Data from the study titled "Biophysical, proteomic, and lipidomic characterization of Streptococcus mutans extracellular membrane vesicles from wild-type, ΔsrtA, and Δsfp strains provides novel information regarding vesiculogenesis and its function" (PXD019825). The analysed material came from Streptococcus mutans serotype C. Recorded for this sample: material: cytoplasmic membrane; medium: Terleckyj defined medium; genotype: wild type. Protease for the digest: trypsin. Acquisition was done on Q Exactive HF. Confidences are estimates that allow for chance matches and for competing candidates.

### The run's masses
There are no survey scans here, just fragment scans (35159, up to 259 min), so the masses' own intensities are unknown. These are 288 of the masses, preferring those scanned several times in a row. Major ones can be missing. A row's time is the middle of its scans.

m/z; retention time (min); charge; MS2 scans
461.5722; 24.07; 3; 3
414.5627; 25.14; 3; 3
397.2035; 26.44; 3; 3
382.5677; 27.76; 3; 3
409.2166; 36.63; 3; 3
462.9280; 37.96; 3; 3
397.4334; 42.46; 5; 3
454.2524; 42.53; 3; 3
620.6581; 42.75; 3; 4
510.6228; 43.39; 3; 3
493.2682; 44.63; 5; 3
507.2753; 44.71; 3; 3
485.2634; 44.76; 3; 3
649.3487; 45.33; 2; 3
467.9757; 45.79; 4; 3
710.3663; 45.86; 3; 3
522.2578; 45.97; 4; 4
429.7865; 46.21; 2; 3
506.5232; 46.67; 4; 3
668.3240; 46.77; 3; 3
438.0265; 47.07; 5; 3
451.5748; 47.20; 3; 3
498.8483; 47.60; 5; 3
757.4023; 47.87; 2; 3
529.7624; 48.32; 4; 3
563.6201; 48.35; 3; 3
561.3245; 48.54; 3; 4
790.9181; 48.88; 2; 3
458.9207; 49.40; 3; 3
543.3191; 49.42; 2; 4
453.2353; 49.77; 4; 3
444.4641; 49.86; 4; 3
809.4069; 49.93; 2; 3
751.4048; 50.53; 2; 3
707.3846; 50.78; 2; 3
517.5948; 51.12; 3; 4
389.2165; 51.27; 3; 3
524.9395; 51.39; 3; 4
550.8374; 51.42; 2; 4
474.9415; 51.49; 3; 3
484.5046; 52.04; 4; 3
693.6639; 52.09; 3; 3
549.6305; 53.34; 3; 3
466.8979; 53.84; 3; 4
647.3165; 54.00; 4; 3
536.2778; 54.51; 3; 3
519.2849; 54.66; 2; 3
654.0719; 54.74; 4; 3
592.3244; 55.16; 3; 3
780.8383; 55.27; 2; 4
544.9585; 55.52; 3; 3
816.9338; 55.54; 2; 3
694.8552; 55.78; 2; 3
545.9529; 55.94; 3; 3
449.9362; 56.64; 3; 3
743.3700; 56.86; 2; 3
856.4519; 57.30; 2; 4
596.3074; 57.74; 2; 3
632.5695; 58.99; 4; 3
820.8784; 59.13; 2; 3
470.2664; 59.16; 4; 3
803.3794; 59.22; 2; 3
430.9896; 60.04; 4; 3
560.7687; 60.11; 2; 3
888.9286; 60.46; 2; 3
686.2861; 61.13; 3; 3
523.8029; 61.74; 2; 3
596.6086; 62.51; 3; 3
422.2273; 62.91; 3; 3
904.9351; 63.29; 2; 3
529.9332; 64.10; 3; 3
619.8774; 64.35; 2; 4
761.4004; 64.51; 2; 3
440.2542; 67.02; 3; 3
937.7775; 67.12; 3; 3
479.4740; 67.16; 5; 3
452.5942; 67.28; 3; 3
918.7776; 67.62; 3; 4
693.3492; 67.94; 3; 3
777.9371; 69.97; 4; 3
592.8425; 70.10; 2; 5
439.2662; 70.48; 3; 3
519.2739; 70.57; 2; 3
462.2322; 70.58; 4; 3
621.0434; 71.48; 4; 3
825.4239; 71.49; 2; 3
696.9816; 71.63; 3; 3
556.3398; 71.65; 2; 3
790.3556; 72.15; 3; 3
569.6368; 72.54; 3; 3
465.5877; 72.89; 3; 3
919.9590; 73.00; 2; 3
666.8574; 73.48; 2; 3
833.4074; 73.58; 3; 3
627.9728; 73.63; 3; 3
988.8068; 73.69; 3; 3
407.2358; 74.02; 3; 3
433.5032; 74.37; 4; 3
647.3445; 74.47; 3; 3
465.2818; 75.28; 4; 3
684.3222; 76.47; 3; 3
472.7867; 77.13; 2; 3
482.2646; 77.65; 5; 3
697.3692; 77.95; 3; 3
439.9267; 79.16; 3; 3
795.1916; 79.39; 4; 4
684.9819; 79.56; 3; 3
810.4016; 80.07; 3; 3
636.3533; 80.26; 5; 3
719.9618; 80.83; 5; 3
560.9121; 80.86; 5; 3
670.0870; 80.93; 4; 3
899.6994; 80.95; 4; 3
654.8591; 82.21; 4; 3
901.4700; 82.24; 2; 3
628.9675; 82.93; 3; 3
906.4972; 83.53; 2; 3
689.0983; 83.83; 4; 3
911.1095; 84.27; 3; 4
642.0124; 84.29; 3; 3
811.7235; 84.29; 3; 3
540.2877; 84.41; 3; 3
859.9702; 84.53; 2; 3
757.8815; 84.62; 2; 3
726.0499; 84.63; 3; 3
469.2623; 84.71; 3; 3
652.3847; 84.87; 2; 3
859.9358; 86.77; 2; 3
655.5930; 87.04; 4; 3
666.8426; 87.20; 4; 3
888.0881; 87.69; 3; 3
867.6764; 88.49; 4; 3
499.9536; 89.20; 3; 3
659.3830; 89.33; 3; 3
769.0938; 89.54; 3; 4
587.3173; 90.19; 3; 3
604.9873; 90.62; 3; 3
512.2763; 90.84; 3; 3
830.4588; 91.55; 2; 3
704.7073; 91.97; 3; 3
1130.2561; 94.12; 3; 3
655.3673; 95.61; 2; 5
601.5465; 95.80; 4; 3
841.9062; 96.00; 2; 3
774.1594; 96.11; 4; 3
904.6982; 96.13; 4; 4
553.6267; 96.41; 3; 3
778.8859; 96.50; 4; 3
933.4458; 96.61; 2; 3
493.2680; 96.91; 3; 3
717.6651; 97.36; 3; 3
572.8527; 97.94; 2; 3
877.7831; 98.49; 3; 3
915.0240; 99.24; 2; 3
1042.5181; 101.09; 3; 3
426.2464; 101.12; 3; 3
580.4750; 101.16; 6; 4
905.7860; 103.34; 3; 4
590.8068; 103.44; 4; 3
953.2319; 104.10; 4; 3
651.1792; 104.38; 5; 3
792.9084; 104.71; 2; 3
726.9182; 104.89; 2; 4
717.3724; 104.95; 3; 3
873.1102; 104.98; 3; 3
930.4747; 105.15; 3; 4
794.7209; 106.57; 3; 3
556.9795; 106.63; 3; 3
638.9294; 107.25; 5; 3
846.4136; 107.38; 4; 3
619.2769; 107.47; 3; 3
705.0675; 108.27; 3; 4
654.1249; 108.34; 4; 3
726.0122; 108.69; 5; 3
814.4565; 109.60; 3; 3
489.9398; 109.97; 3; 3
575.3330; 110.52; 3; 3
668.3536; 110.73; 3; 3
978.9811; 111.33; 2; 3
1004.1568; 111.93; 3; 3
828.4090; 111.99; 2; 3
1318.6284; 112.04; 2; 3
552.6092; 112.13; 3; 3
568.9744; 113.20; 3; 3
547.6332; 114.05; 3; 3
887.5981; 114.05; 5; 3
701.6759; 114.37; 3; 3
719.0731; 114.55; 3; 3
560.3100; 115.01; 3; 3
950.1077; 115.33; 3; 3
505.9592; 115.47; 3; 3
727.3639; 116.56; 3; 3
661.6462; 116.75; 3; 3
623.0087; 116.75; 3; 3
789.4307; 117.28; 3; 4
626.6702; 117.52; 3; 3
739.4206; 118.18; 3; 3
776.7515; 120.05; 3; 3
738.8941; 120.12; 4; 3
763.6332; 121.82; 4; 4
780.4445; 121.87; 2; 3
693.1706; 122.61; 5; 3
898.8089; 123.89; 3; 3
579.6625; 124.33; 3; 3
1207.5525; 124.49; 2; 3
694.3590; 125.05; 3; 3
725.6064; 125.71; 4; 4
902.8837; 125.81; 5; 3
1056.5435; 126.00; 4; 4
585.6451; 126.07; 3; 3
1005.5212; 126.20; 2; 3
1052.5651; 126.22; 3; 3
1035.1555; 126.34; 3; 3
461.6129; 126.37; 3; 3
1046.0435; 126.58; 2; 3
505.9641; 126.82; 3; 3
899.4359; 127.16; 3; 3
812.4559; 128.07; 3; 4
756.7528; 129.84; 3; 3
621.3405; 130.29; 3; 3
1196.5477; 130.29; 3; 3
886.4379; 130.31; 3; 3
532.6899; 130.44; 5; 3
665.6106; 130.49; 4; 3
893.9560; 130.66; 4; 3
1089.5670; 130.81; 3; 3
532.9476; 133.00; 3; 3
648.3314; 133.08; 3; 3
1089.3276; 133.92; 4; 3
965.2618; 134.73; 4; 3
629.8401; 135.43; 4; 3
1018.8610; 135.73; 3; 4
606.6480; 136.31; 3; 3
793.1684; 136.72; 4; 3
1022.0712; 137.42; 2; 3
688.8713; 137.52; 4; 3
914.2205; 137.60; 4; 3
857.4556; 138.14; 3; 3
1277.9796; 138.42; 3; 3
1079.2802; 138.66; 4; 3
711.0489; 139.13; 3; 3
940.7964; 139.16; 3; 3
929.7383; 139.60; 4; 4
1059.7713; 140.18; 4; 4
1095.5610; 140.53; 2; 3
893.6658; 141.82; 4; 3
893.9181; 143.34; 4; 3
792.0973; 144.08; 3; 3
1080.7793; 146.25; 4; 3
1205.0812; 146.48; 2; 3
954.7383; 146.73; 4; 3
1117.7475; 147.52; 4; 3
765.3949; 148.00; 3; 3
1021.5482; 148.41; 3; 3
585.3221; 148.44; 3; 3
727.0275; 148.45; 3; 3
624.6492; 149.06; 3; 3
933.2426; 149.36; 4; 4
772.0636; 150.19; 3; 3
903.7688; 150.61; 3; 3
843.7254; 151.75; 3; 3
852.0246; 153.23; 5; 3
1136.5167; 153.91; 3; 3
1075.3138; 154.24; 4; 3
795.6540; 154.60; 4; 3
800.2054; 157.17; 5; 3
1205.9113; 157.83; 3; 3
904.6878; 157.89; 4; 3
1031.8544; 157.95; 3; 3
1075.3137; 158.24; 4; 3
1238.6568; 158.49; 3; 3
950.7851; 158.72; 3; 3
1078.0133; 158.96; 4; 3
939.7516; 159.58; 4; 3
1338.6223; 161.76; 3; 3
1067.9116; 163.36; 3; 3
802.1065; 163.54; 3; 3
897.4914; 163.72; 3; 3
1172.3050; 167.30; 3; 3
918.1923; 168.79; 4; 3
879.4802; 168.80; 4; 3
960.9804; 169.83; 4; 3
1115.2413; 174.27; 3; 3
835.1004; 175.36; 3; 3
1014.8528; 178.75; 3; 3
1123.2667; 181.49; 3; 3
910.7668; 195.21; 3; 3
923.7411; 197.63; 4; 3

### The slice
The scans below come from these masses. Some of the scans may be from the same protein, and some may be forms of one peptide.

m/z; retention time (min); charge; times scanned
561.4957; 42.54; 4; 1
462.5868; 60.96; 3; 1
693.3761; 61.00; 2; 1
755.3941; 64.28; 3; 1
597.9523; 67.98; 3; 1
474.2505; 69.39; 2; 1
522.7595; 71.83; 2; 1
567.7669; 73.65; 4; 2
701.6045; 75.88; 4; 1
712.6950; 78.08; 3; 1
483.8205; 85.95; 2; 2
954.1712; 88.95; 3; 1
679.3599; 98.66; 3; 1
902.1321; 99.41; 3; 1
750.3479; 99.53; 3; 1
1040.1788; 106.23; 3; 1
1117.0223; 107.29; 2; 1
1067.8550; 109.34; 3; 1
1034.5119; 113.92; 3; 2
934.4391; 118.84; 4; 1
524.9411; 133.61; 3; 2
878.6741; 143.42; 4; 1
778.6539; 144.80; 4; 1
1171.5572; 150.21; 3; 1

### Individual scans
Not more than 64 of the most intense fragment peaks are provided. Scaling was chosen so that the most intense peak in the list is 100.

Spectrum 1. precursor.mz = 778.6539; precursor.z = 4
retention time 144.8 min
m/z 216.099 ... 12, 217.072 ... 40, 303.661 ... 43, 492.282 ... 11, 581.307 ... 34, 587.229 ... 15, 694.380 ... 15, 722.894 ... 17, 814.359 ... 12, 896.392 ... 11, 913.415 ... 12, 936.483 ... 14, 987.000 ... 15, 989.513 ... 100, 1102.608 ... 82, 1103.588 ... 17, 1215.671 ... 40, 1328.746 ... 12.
Best match: DNDELINVLLTNGQEDIIIGTHLGYSVR
Match confidence: 0.90
From: DNA gyrase subunit A (gyrA, A0A0D6A8N1)
Labelled peaks:
216.099  internal-TN
581.307  y5
587.229  b5
694.380  y6
814.359  b7
896.392  b8-NH3
913.415  b8
936.483  y17^2+
987.000  y18^2+
989.513  y9
1102.608  y10
1215.671  y11
1328.746  y12

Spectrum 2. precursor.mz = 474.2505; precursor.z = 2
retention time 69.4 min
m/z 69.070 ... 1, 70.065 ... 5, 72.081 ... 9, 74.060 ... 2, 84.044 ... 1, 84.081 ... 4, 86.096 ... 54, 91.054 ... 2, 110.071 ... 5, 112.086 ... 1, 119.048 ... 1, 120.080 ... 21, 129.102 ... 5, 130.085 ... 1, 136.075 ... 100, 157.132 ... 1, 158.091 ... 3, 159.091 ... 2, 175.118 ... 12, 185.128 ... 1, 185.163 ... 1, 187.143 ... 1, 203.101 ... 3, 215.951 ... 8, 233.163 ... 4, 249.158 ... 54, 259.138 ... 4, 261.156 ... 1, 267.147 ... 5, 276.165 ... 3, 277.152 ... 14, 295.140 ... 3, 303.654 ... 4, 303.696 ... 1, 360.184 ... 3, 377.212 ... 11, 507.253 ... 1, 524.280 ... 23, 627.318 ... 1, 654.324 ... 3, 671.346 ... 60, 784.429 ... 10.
Best match: YLFFTTR
Match confidence: 0.90
From: DNA gyrase subunit A (gyrA, A0A0D6A8N1)
Labelled peaks:
74.060  imm. T
86.096  imm. L/I
112.086  imm. R-NH3
120.080  imm. F
136.075  imm. Y
158.091  y1-NH3
175.118  y1
203.101  internal-TT
233.163  internal-LF-CO
249.158  a2
259.138  y2-NH3
261.156  internal-LF
267.147  internal-FF-CO
276.165  y2
277.152  b2
295.140  internal-FF
360.184  y3-NH3
377.212  y3
507.253  y4-NH3
524.280  y4
654.324  b5-H2O
671.346  y5
784.429  y6

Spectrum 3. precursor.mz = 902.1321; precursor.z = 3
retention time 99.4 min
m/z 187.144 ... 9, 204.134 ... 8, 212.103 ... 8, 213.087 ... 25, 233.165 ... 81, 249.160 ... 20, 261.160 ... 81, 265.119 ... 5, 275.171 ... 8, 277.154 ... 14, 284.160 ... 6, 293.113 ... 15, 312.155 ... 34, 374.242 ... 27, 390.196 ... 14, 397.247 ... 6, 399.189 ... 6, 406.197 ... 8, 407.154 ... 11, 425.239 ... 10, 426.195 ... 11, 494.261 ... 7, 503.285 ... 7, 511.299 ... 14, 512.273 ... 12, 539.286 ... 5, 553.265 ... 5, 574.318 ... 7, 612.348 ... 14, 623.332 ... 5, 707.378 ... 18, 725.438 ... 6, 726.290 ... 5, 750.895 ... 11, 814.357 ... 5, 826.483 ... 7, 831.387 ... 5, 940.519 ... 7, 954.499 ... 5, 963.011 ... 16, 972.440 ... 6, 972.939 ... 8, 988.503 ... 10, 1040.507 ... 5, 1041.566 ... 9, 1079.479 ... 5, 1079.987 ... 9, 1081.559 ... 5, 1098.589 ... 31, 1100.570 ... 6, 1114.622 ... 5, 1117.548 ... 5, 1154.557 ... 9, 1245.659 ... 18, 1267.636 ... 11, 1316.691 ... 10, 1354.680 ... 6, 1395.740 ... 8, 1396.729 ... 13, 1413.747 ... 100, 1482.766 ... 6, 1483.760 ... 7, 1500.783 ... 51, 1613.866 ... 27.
Best match: FIIYENPDVLSPAFGTNTLTHNIK
Match confidence: 0.90
From: YfhO family protein (IGS65_007125, A0AAX1K1T0)
Labelled peaks:
212.103  internal-NP
213.087  internal-PD
233.165  a2
249.160  internal-IY-CO
261.160  b2
265.119  internal-YE-CO
277.154  internal-IY
293.113  internal-YE
312.155  internal-PDV
374.242  b3
397.247  internal-VLSP
406.197  internal-IYE
407.154  internal-YEN
425.239  internal-PDVL
511.299  y4
512.273  internal-PDVLS
612.348  y5
623.332  y11^2+
707.378  y13^2+
750.895  y14^2+
826.483  y7
940.519  y8
954.499  y18-NH3^2+
963.011  y18^2+
1041.566  y9
1081.559  y10-NH3
1098.589  y10
1245.659  y11
1316.691  y12
1395.740  y13-H2O
1396.729  y13-NH3
1413.747  y13
1482.766  y14-H2O
1483.760  y14-NH3
1500.783  y14
1613.866  y15
Probably co-isolated: HGESEWNKANLFTGWADVDLSEEGTQQAIDAGK/4 at m/z 901.67, with y2 204.134, y3 275.171, y4 390.196, y5 503.285, y6 574.318, y10 988.503, y11 1117.548

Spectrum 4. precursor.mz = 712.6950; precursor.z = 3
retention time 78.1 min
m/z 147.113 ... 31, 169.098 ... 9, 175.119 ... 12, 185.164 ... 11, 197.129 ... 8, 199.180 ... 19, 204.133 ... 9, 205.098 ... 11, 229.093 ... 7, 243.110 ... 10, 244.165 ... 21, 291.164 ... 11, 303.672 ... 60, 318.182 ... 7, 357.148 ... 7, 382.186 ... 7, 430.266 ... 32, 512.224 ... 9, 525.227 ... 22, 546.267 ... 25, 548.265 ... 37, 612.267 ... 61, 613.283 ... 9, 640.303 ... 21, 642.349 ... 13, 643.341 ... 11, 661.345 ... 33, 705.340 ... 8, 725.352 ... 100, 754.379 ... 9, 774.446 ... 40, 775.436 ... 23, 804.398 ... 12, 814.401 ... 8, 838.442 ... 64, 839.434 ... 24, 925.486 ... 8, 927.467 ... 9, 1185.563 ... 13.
Best match: FGINNPVSNQNIILSSM[Oxidation]SGK
Match confidence: 0.99
From: YfhO family protein (IGS65_007125, A0AAX1K1T0)
Labelled peaks:
147.113  y1
197.129  internal-PV
204.133  y2
205.098  b2
229.093  internal-NN
243.110  internal-NQ
291.164  y3
318.182  b3
357.148  internal-NQN
525.227  y5
546.267  b5
548.265  y6-CH4SO
612.267  y6
640.303  internal-PVSNQN
725.352  y7
838.442  y8
1185.563  b11
Probably co-isolated: LQHYYVVYGSQNNQLIIGDPDPSVK/4 at m/z 712.61, with y4 430.266, y6 642.349, b5 705.340, b6 804.398

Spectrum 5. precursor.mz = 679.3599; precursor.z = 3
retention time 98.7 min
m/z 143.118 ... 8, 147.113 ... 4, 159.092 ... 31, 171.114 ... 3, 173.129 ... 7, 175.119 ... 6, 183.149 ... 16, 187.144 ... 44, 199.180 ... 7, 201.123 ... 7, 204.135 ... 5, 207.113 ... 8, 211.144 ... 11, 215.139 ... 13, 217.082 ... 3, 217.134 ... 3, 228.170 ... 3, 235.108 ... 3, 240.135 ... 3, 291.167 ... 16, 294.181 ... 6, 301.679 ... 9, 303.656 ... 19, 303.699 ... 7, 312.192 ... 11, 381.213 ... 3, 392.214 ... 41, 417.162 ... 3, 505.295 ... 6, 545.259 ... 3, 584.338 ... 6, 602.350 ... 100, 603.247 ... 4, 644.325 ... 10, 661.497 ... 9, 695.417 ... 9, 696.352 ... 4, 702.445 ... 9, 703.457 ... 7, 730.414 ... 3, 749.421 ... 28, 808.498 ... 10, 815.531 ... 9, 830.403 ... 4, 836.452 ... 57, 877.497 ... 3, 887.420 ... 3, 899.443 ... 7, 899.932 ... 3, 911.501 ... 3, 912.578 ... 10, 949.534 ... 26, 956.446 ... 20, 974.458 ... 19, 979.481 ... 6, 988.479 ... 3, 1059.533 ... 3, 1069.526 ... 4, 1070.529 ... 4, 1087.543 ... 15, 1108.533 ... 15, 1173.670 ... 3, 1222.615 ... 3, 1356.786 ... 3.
Best match: VKTDEAWGSLLSFPITSGK
Match confidence: 0.99
From: YfhO family protein (IGS65_007125, A0AAX1K1T0)
Labelled peaks:
147.113  y1
159.092  imm. W
173.129  internal-SL-CO
187.144  internal-IT-CO
201.123  internal-SL
204.135  y2
207.113  internal-SF-CO
211.144  b2-NH3
215.139  internal-IT
217.082  internal-TD
228.170  b2
235.108  internal-SF
291.167  y3
301.679  y6^2+
312.192  b3-NH3
392.214  y4
417.162  internal-TDEA
505.295  y5
584.338  y6-H2O
602.350  y6
644.325  b6
749.421  y7
830.403  b7
836.452  y8
887.420  b8
949.534  y9
956.446  b9-H2O
974.458  b9
1069.526  b10-H2O
1070.529  b10-H2O isotope
1087.543  b10

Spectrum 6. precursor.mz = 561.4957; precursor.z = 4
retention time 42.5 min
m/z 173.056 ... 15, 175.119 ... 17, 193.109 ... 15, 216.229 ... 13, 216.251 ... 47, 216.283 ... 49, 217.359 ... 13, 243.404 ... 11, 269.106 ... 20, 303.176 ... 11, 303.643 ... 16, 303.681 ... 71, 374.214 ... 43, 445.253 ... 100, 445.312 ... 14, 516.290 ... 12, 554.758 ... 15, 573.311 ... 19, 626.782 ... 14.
Best match: HMLVDGHGNFGSMDGDGAAAQR
Match confidence: 0.90
From: DNA gyrase subunit A (gyrA, A0A0D6A8N1)
Labelled peaks:
173.056  internal-DG
175.119  y1
269.106  b2
303.176  y2
374.214  y3
445.253  y4
516.290  y5
554.758  b10^2+
573.311  y6
626.782  b12^2+

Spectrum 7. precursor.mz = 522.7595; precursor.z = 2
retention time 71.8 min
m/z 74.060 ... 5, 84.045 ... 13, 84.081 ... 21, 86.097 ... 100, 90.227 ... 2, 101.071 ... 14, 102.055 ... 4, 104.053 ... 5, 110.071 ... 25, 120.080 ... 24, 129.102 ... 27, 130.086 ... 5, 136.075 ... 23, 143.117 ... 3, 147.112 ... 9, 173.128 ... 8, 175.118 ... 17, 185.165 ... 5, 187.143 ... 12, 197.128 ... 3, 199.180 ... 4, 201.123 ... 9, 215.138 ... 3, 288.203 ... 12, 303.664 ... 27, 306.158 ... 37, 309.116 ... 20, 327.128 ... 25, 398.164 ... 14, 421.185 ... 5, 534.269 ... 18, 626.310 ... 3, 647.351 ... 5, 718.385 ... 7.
Best match: [Gln->pyro-Glu]-QSQAILDMR
Match confidence: 0.99
From: DNA gyrase subunit A (gyrA, A0A0D6A8N1)
Labelled peaks:
84.045  a1
86.097  imm. L/I
101.071  imm. Q
104.053  imm. M
175.118  y1
306.158  y2
309.116  b3-H2O
327.128  b3
398.164  b4
421.185  y3
534.269  y4
647.351  y5
718.385  y6

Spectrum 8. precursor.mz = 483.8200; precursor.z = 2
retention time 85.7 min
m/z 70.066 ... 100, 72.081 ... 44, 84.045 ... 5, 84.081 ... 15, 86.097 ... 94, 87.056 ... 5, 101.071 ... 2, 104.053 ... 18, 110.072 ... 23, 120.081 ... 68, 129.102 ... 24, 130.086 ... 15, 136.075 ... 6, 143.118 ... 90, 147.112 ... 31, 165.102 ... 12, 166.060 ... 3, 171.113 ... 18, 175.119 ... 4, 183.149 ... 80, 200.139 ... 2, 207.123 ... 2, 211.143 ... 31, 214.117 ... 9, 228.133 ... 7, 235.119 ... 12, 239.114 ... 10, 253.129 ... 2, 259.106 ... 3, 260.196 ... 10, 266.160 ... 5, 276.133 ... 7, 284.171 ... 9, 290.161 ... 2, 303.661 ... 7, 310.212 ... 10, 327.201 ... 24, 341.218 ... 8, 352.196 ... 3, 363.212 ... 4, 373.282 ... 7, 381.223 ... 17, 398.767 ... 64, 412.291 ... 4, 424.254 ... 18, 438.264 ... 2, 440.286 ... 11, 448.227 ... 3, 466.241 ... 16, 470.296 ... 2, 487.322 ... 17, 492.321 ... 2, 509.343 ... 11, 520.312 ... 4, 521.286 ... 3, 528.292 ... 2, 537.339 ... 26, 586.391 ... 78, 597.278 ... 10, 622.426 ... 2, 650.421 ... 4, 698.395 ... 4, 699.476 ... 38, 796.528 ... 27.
Best match: GLPIVNLLK
Match confidence: 0.99
From: DNA gyrase subunit A (gyrA, A0A0D6A8N1)
Labelled peaks:
70.066  imm. P
72.081  imm. V
84.081  imm. K-NH3
86.097  imm. L/I
87.056  imm. N
129.102  y1-H2O
130.086  y1-NH3
143.118  a2
147.112  y1
171.113  b2
183.149  internal-LP-CO
200.139  internal-NL-CO
211.143  internal-LP
214.117  internal-VN
228.133  internal-NL
260.196  y2
310.212  internal-PIV
327.201  internal-IVN
341.218  internal-NLL
373.282  y3
398.767  y7^2+
424.254  internal-PIVN
440.286  internal-IVNL
470.296  y4-NH3
487.322  y4
537.339  internal-PIVNL
586.391  y5
650.421  internal-PIVNLL
699.476  y6
796.528  y7
Probably co-isolated: HTLNMVFQNFGLFPHK/4 at m/z 483.25, with b2 239.114, y2 284.171, b3 352.196, y3 381.223, b4 466.241, y4 528.292, b5 597.278, y6 698.395

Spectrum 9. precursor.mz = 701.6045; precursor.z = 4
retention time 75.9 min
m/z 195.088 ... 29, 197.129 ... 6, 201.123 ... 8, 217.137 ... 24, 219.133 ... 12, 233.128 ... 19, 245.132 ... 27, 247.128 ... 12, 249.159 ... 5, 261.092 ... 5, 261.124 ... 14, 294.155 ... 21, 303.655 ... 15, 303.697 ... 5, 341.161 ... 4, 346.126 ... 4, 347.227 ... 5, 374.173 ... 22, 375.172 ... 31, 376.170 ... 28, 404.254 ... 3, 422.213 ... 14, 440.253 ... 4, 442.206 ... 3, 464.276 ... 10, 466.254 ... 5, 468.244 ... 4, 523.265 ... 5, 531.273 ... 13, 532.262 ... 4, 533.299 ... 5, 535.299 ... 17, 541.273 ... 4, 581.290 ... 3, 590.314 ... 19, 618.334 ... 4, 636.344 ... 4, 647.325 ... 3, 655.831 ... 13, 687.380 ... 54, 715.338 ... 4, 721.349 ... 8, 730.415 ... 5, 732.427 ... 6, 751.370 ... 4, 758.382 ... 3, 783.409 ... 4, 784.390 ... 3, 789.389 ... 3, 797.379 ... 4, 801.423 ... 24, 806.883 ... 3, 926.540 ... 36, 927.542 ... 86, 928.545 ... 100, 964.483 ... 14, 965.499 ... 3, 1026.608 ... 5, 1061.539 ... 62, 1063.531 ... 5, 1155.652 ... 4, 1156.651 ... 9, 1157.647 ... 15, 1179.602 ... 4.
Best match: GHVQITDKSNVMMTSIPYNPGWTVK
Match confidence: 0.99
From: YfhO family protein (IGS65_007125, A0AAX1K1T0)
Labelled peaks:
195.088  b2
294.155  b3
341.161  internal-PGW
347.227  y3
422.213  b4
442.206  internal-PGWT
531.273  y9^2+
532.262  b10-NH3^2+
535.299  b5
541.273  internal-PGWTV
590.314  b11^2+
618.334  b6-H2O
636.344  b6
655.831  b12^2+
687.380  y6
721.349  b13^2+
751.370  b7
783.409  y7-H2O
784.390  y7-NH3
801.423  y7
964.483  y8
1061.539  y9
1179.602  b11

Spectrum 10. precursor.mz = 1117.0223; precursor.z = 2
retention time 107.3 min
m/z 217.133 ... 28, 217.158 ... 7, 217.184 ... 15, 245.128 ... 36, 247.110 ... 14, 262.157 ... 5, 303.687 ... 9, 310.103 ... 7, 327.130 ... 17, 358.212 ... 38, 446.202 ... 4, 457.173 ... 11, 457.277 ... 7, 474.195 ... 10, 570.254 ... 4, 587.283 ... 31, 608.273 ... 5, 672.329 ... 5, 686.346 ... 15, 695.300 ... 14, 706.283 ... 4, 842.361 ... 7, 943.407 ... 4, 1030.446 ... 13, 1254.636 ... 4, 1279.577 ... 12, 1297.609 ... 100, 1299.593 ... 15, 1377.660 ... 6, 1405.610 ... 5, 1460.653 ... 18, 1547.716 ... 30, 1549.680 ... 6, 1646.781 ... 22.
Best match: NDPFLVSYPGLSTFSSNMEK
Match confidence: 0.99
From: YfhO family protein (IGS65_007125, A0AAX1K1T0)
Labelled peaks:
217.133  internal-PF-CO
245.128  internal-PF
310.103  b3-NH3
327.130  b3
358.212  internal-PFL
446.202  a4
457.173  b4-NH3
457.277  internal-PFLV
474.195  b4
570.254  b5-NH3
587.283  b5
608.273  y5
686.346  b6
695.300  y6
842.361  y7
943.407  y8
1030.446  y9
1279.577  y12-H2O
1297.609  y12
1460.653  y13
1547.716  y14
1646.781  y15

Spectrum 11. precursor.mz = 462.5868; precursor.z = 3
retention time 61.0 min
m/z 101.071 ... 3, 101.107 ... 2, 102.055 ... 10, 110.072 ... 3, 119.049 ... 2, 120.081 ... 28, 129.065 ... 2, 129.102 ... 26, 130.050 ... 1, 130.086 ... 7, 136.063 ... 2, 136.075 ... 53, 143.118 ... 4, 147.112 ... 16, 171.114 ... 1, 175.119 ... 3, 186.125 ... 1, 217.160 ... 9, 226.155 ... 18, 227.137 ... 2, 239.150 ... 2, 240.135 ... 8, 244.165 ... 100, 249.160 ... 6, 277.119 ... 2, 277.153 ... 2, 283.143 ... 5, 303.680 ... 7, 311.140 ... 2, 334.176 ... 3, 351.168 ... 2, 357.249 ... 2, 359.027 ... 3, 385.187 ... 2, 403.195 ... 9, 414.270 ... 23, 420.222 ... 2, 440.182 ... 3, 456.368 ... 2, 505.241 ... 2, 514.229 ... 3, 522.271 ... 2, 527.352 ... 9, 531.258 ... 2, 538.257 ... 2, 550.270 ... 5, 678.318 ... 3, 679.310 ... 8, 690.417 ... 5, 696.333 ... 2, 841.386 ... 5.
Best match: QKYFEYIGIPK
Match confidence: 0.99
From: YfhO family protein (IGS65_007125, A0AAX1K1T0)
Labelled peaks:
101.071  a1
101.107  imm. K
102.055  imm. E
120.081  b2-H2O^2+
129.102  y1-H2O
130.086  y1-NH3
136.075  imm. Y
143.118  internal-IG-CO
147.112  y1
171.114  internal-IG
226.155  y2-H2O
227.137  y2-NH3
239.150  b2-H2O
240.135  b2-NH3
244.165  y2
249.160  internal-YI-CO
277.119  internal-FE
277.153  internal-YI
283.143  internal-YF-CO
311.140  internal-YF
334.176  internal-YIG
357.249  y3
403.195  b3-NH3
414.270  y4
420.222  b3
440.182  internal-YFE
527.352  y5
550.270  b4-NH3
678.318  b5-H2O
679.310  b5-NH3
690.417  y6
696.333  b5
841.386  b6-H2O

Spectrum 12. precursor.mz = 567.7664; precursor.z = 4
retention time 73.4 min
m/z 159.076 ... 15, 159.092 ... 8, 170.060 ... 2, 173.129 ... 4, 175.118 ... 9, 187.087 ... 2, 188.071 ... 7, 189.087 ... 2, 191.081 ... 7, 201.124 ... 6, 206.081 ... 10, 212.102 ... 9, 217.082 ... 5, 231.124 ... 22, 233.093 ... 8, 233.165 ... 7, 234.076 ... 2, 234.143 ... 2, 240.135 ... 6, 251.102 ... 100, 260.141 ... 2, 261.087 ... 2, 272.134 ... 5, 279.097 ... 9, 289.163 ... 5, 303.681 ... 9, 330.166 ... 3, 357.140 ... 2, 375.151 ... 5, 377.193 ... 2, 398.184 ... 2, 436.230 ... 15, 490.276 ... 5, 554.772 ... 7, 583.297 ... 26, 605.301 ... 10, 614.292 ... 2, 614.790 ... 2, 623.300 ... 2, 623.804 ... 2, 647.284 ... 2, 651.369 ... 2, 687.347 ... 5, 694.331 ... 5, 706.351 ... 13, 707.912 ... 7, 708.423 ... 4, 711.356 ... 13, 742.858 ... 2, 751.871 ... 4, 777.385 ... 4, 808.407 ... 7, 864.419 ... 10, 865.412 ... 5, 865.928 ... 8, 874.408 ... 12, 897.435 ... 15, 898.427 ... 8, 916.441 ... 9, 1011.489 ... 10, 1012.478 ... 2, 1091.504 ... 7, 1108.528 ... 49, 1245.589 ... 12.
Best match: DYSATDIEKHPNWQFFNR
Match confidence: 0.99
From: YfhO family protein (IGS65_007125, A0AAX1K1T0)
Labelled peaks:
159.076  internal-SA
159.092  imm. W
175.118  y1
189.087  internal-TD-CO
212.102  internal-PN
217.082  internal-TD
251.102  a2
261.087  b2-H2O
272.134  y2-NH3
279.097  b2
289.163  y2
330.166  internal-TDI
375.151  internal-SATD
398.184  internal-PNW
436.230  y3
554.772  y8^2+
583.297  y4
614.790  y9-NH3^2+
623.300  y9^2+
623.804  y9^2+ isotope
687.347  y10^2+
694.331  y5-NH3
711.356  y5
742.858  y11-H2O^2+
751.871  y11^2+
808.407  y12^2+
865.928  y13^2+
897.435  y6
916.441  y14^2+
1011.489  y7
1091.504  y8-NH3
1108.528  y8
1245.589  y9

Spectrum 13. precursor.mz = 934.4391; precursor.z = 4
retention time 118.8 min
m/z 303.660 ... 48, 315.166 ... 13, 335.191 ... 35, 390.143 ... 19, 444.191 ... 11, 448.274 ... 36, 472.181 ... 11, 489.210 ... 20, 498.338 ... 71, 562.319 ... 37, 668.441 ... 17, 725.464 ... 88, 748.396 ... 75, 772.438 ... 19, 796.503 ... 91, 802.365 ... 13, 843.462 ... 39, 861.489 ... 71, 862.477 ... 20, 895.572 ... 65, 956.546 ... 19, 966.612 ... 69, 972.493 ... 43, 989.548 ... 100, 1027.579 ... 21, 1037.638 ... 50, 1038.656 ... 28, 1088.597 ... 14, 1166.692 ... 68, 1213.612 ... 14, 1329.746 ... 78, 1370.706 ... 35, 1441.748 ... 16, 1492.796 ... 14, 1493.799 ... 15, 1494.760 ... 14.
Best match: SMGNVSIMLNNQWYHYSQSYDQVQLWNLTSK
Match confidence: 0.90
From: YfhO family protein (IGS65_007125, A0AAX1K1T0)
Labelled peaks:
335.191  y3
390.143  b4
448.274  y4
472.181  b5-NH3
489.210  b5
562.319  y5
748.396  y6
802.365  b8-H2O
843.462  y7-H2O
861.489  y7
989.548  y8
1088.597  y9
1494.760  y12
Probably co-isolated: GVAFYYEAAVAGGIPILR/2 at m/z 934.01, with y4 498.338, y6 668.441, y7 725.464, y8 796.503, y9 895.572, y10 966.612, y11 1037.638, y12 1166.692, y13 1329.746

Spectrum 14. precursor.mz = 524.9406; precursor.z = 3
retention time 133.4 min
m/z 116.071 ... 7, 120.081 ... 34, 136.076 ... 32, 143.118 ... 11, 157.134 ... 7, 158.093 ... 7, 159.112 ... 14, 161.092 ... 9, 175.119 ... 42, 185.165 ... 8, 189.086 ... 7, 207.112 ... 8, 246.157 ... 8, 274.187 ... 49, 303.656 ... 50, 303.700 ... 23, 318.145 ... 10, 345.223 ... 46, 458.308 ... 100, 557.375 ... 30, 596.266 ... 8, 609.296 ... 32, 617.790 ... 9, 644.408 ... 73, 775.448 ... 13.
Best match: TSFIDYAMSVIVAR
Match confidence: 0.99
From: DNA gyrase subunit A (gyrA, A0A0D6A8N1)
Labelled peaks:
120.081  imm. F
136.076  imm. Y
158.093  y1-NH3
161.092  a2
175.119  y1
189.086  b2
246.157  y2
318.145  b3-H2O
345.223  y3
458.308  y4
557.375  y5
644.408  y6
775.448  y7

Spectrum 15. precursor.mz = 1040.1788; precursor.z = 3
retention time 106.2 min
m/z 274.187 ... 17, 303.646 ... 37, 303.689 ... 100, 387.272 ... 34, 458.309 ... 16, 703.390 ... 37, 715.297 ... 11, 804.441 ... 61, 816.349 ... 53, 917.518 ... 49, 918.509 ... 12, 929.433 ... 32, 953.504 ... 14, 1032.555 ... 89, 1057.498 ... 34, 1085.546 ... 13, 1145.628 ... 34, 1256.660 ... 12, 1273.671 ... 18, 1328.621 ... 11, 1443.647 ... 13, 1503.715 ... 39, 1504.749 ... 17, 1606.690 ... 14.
Best match: TPNQEM[Oxidation]VLQLQTSQDDQLDLTNMALVR with an M+1 precursor
Match confidence: 0.85
From: YfhO family protein (IGS65_007125, A0AAX1K1T0)
Labelled peaks:
274.187  y2
387.272  y3
458.309  y4
703.390  y6
804.441  y7
816.349  b7
917.518  y8
929.433  b8
1032.555  y9
1057.498  b9
1145.628  y10
1256.660  y11-NH3
1273.671  y11

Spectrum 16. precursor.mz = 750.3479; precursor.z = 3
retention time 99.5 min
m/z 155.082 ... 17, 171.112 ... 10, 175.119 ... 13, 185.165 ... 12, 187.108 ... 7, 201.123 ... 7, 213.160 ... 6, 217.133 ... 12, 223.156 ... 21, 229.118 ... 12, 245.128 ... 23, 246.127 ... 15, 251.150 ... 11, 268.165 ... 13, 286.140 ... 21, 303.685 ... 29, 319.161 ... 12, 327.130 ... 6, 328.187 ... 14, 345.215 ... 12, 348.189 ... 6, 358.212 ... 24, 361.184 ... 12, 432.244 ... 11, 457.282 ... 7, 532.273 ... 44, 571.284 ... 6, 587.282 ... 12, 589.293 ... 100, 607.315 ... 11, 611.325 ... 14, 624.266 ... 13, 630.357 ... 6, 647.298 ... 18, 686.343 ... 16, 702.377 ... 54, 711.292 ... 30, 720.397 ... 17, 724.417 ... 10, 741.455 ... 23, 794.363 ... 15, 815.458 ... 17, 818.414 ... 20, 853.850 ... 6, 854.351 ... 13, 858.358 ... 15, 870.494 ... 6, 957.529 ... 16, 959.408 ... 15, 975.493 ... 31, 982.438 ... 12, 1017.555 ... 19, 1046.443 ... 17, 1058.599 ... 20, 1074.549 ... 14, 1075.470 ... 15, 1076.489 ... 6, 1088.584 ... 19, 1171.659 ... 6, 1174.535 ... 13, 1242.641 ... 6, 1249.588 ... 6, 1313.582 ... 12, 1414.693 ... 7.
Against scan 10, the neutral mass is about 15.99 Da heavier. Recurring here: scan 10's b3, b5 and b6. Shifted by that mass: scan 10's y5 to 624.266, y6 to 711.292, y7 to 858.358, y8 to 959.408, y9 to 1046.443.
Best match: NDPFLVSYPGLSTFSSNM[Oxidation]EK
Match confidence: 0.90
From: YfhO family protein (IGS65_007125, A0AAX1K1T0)
Labelled peaks:
327.130  b3
587.282  b5
624.266  y5
647.298  y6-CH4SO
686.343  b6
711.292  y6
794.363  y7-CH4SO
858.358  y7
959.408  y8
982.438  y9-CH4SO
1046.443  y9
1313.582  y12
Probably co-isolated: GIDVQFNEGDVVC[Carbamidomethyl]IIGPSGSGK/3 at m/z 750.03, with b2 171.112, b3 286.140, y6 532.273, y7 589.293, y8 702.377, y9 815.458, y10 975.493, y11 1074.549, b10 1075.470, b11 1174.535

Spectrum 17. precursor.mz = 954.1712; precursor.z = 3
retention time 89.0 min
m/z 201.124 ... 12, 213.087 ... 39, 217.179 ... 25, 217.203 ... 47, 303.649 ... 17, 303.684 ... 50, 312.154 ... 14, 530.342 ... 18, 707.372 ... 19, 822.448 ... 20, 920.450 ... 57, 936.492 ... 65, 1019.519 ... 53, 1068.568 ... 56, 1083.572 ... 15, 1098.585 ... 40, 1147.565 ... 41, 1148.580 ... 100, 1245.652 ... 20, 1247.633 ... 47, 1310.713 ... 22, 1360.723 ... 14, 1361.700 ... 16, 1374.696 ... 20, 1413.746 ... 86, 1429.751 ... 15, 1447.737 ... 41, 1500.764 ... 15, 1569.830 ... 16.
Compared with scan 3, this peptide measures about 156.12 Da heavier. Recurring here: scan 3's y10, y11, y13, y13^2+ and y14.
Best match: RFIIYENPDVLSPAFGTNTLTHNIK
Match confidence: 0.90
From: YfhO family protein (IGS65_007125, A0AAX1K1T0)
Labelled peaks:
213.087  internal-PD
312.154  internal-PDV
530.342  b4
707.372  y13^2+
822.448  b6
936.492  b7
1098.585  y10
1148.580  b9
1245.652  y11
1247.633  b10
1360.723  b11
1413.746  y13
1429.751  b12-H2O
1447.737  b12
1500.764  y14
Probably co-isolated: SLYGLNLQVSTM[Oxidation]EPALR/2 at m/z 954.50, with b2 201.124, y8 920.450, y9 1019.519, y10 1147.565, y12 1374.696

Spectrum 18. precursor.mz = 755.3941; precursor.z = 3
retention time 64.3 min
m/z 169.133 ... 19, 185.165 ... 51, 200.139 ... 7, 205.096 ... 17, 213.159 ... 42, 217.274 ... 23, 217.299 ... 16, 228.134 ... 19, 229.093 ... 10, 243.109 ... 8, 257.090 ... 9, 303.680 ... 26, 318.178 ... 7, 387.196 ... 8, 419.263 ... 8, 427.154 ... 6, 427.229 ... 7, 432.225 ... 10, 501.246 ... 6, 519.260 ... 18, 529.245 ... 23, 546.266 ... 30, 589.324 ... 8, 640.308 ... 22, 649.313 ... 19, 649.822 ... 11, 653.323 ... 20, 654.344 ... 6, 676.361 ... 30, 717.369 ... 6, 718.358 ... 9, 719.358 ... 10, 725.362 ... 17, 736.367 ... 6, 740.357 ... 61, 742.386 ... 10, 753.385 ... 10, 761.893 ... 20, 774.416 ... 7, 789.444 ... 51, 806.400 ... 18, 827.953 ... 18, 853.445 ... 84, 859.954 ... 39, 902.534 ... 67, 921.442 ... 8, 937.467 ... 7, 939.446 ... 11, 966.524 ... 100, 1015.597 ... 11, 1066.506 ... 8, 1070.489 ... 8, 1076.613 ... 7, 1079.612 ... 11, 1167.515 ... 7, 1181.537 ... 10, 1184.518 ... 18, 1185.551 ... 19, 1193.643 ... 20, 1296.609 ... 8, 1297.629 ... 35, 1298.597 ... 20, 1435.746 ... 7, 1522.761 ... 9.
Compared with scan 4, the neutral mass is about 128.10 Da heavier. Shared peaks include that scan's b2, b3, b5 and b11. Moved by the same mass: that scan's y3 to 419.263 (y4 here), y5 to 653.323 (y6 here), y6 to 740.357 (y7 here), y7 to 853.445 (y8 here), y8 to 966.524 (y9 here).
Best match: FGINNPVSNQNIILSSM[Oxidation]SGKK
Match confidence: 0.99
From: YfhO family protein (IGS65_007125, A0AAX1K1T0)
Labelled peaks:
200.139  internal-IN-CO
205.096  b2
228.134  internal-IN
229.093  internal-NN
243.109  internal-NQ
318.178  b3
419.263  y4
427.229  y8^2+
432.225  b4
529.245  b5-NH3
546.266  b5
589.324  y6-CH4SO
653.323  y6
676.361  y7-CH4SO
725.362  b7-NH3
740.357  y7
742.386  b7
753.385  y14-NH3^2+
761.893  y14^2+
789.444  y8-CH4SO
827.953  y16-CH4SO^2+
853.445  y8
859.954  y16^2+
966.524  y9
1079.612  y10
1185.551  b11
1193.643  y11
1435.746  y13
1522.761  y14

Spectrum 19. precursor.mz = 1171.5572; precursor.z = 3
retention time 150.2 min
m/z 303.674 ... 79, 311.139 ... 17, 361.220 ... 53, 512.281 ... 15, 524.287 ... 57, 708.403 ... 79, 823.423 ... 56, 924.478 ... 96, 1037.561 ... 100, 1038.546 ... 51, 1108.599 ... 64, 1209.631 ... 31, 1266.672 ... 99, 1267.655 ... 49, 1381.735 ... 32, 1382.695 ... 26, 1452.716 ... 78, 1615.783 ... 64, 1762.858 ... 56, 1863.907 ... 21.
Best match: STINLFNSMGDVGGNAATFYAN[Deamidated]GTALTDALYSVR
Match confidence: 0.85
From: YfhO family protein (IGS65_007125, A0AAX1K1T0)
Labelled peaks:
311.139  internal-FY
361.220  y3
512.281  b5-NH3
524.287  y4
708.403  y6
823.423  y7
924.478  y8
1037.561  y9
1108.599  y10
1209.631  y11
1266.672  y12
1452.716  y14
1615.783  y15
1762.858  y16
1863.907  y17

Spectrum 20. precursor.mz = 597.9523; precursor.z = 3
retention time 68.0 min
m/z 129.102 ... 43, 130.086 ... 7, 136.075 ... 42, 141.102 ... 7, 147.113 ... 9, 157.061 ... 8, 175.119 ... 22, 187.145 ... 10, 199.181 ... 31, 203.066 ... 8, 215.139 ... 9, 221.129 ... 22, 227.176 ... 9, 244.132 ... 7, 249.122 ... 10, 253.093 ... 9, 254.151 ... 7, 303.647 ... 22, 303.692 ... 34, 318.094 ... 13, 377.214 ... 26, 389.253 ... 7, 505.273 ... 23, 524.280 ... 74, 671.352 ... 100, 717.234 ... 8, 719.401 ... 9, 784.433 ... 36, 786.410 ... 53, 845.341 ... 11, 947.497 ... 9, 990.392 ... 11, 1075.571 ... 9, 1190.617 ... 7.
Compared with scan 2, this peptide measures about 844.35 Da heavier. The peaks in common include that scan's y1, y3, y4, y5 and y6.
Best match: SDDFHDKYLFFTTR
Match confidence: 0.99
From: DNA gyrase subunit A (gyrA, A0A0D6A8N1)
Labelled peaks:
136.075  imm. Y
175.119  y1
203.066  b2
221.129  internal-FT-CO
249.122  internal-FT
253.093  internal-HD
318.094  b3
377.214  y3
524.280  y4
671.352  y5
784.433  y6
845.341  b7
947.497  y7
990.392  b8-H2O
1190.617  y9

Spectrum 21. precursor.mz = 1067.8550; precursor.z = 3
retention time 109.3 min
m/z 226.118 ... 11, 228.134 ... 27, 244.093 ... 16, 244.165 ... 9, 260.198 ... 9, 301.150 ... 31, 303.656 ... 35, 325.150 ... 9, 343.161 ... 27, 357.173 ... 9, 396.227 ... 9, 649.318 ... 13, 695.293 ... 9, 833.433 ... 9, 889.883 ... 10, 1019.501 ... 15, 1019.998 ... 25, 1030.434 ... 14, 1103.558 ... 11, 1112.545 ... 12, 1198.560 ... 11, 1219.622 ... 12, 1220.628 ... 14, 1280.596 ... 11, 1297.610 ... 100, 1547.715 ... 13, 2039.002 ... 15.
Relative to scan 10, the neutral mass is about 968.51 Da heavier. Shared peaks include scan 10's y6, y9, y12 and y14.
Best match: VGSSFLYSKNDPFLVSYPGLSTFSSNMEK
Match confidence: 0.60
From: YfhO family protein (IGS65_007125, A0AAX1K1T0), if the peptide is right
Labelled peaks:
226.118  b3-H2O
649.318  y12^2+
695.293  y6
1030.434  y9
1198.560  b11
1280.596  y12-NH3
1297.610  y12
1547.715  y14

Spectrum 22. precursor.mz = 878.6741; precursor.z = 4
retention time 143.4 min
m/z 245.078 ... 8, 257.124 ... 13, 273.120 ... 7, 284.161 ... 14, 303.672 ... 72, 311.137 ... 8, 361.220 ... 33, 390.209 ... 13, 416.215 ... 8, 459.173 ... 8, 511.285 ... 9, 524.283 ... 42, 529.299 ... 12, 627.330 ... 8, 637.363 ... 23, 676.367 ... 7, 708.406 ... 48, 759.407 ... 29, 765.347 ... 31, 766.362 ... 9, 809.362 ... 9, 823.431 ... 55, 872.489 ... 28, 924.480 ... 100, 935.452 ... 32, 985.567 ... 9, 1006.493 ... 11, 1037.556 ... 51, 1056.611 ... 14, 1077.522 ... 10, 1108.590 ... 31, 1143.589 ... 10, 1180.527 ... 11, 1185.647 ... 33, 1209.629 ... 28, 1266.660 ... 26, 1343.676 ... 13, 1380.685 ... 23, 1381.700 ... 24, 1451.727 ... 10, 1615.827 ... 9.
Against scan 19, the neutral mass is about 0.98 Da lighter. Shared peaks include that scan's y4, y6, y7, y8, y9, y10, y11 and y12. Moved by the same mass: that scan's y14 to 1451.727.
Best match: STINLFNSMGDVGGNAATFYANGTALTDALYSVR
Match confidence: 0.90
From: YfhO family protein (IGS65_007125, A0AAX1K1T0)
Labelled peaks:
257.124  internal-NAA
273.120  internal-NGT
284.161  b3-H2O
311.137  internal-FY
361.220  y3
416.215  b4
511.285  b5-H2O
524.283  y4
529.299  b5
637.363  y5
676.367  b6
708.406  y6
823.431  y7
924.480  y8
1037.556  y9
1108.590  y10
1180.527  b11
1209.629  y11
1266.660  y12
1380.685  y13
1381.700  y13 isotope
1451.727  y14

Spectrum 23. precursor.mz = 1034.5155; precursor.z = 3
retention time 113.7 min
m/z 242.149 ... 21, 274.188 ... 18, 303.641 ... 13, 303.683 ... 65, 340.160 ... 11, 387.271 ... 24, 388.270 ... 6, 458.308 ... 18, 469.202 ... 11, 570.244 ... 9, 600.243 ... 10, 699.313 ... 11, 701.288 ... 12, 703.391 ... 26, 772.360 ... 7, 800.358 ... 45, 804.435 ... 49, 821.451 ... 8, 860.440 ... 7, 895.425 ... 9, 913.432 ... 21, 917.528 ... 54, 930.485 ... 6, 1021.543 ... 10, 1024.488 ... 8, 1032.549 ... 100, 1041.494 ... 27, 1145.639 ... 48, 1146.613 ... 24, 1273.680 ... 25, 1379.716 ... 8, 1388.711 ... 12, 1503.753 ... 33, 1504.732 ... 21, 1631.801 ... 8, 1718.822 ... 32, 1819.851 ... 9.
Best match: TPNQEMVLQLQTSQDDQLDLTNMALVR
Match confidence: 0.99
From: YfhO family protein (IGS65_007125, A0AAX1K1T0)
Labelled peaks:
242.149  internal-LQ
274.188  y2
340.160  internal-PNQ
387.271  y3
458.308  y4
469.202  internal-PNQE
570.244  b5
600.243  internal-PNQEM
699.313  internal-PNQEMV
701.288  b6
703.391  y6
772.360  a7
800.358  b7
804.435  y7
895.425  b8-H2O
913.432  b8
917.528  y8
1024.488  b9-NH3
1032.549  y9
1041.494  b9
1145.639  y10
1273.680  y11
1388.711  y12
1503.753  y13
1631.801  y14
1718.822  y15
1819.851  y16

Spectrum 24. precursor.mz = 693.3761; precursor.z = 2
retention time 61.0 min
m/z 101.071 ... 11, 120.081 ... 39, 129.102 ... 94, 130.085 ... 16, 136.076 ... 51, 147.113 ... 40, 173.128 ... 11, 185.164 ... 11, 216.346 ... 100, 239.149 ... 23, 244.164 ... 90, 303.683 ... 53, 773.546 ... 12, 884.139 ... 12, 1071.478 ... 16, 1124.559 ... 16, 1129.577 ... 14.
Best match: QKYFEYIGIPK
Match confidence: 0.90
From: YfhO family protein (IGS65_007125, A0AAX1K1T0)
Labelled peaks:
101.071  a1
120.081  imm. F
129.102  y1-H2O
130.085  y1-NH3
136.076  imm. Y
147.113  y1
239.149  b2-H2O
244.164  y2
1124.559  b9-H2O
1129.577  y9

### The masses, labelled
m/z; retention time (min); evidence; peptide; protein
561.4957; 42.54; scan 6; HMLVDGHGNFGSMDGDGAAAQR; gyrA
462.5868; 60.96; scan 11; QKYFEYIGIPK; YfhO family protein (A0AAX1K1T0)
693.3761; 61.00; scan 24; QKYFEYIGIPK; YfhO family protein (A0AAX1K1T0)
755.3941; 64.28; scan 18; FGINNPVSNQNIILSSM[Oxidation]SGKK; YfhO family protein (A0AAX1K1T0)
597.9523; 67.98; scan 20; SDDFHDKYLFFTTR; gyrA
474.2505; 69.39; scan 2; YLFFTTR; gyrA
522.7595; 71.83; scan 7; [Gln->pyro-Glu]-QSQAILDMR; gyrA
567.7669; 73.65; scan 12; DYSATDIEKHPNWQFFNR; YfhO family protein (A0AAX1K1T0)
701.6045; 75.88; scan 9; GHVQITDKSNVMMTSIPYNPGWTVK; YfhO family protein (A0AAX1K1T0)
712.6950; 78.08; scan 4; FGINNPVSNQNIILSSM[Oxidation]SGK; YfhO family protein (A0AAX1K1T0)
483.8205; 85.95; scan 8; GLPIVNLLK; gyrA
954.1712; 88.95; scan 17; RFIIYENPDVLSPAFGTNTLTHNIK; YfhO family protein (A0AAX1K1T0)
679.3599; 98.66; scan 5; VKTDEAWGSLLSFPITSGK; YfhO family protein (A0AAX1K1T0)
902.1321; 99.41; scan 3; FIIYENPDVLSPAFGTNTLTHNIK; YfhO family protein (A0AAX1K1T0)
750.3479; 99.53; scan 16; NDPFLVSYPGLSTFSSNM[Oxidation]EK; YfhO family protein (A0AAX1K1T0)
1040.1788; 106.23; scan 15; TPNQEM[Oxidation]VLQLQTSQDDQLDLTNMALVR with an M+1 precursor; YfhO family protein (A0AAX1K1T0)
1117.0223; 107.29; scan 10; NDPFLVSYPGLSTFSSNMEK; YfhO family protein (A0AAX1K1T0)
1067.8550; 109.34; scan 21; VGSSFLYSKNDPFLVSYPGLSTFSSNMEK (uncertain); YfhO family protein (A0AAX1K1T0), if the peptide is right
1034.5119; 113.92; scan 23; TPNQEMVLQLQTSQDDQLDLTNMALVR; YfhO family protein (A0AAX1K1T0)
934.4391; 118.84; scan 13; SMGNVSIMLNNQWYHYSQSYDQVQLWNLTSK; YfhO family protein (A0AAX1K1T0)
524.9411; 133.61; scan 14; TSFIDYAMSVIVAR; gyrA
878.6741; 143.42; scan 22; STINLFNSMGDVGGNAATFYANGTALTDALYSVR; YfhO family protein (A0AAX1K1T0)
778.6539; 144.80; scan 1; DNDELINVLLTNGQEDIIIGTHLGYSVR; gyrA
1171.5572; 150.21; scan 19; STINLFNSMGDVGGNAATFYAN[Deamidated]GTALTDALYSVR; YfhO family protein (A0AAX1K1T0)

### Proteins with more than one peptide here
- Scans 1, 2, 6, 7, 8, 14 and 20: 7 peptides of DNA gyrase subunit A (gyrA, A0A0D6A8N1). These scans cover residues 22-35, 103-124, 422-430, 585-593, 608-621 and 648-675 of its 825 residues.
- Scans 3, 4, 5, 9, 10, 11, 12, 13, 15, 16, 17, 18, 19, 22, 23 and 24: 12 peptides of YfhO family protein (IGS65_007125, A0AAX1K1T0). These scans cover residues 593-646, 653-670, 689-745, 796-853, 883-907 and 913-931 of its 974 residues. Scan 21 may belong here too.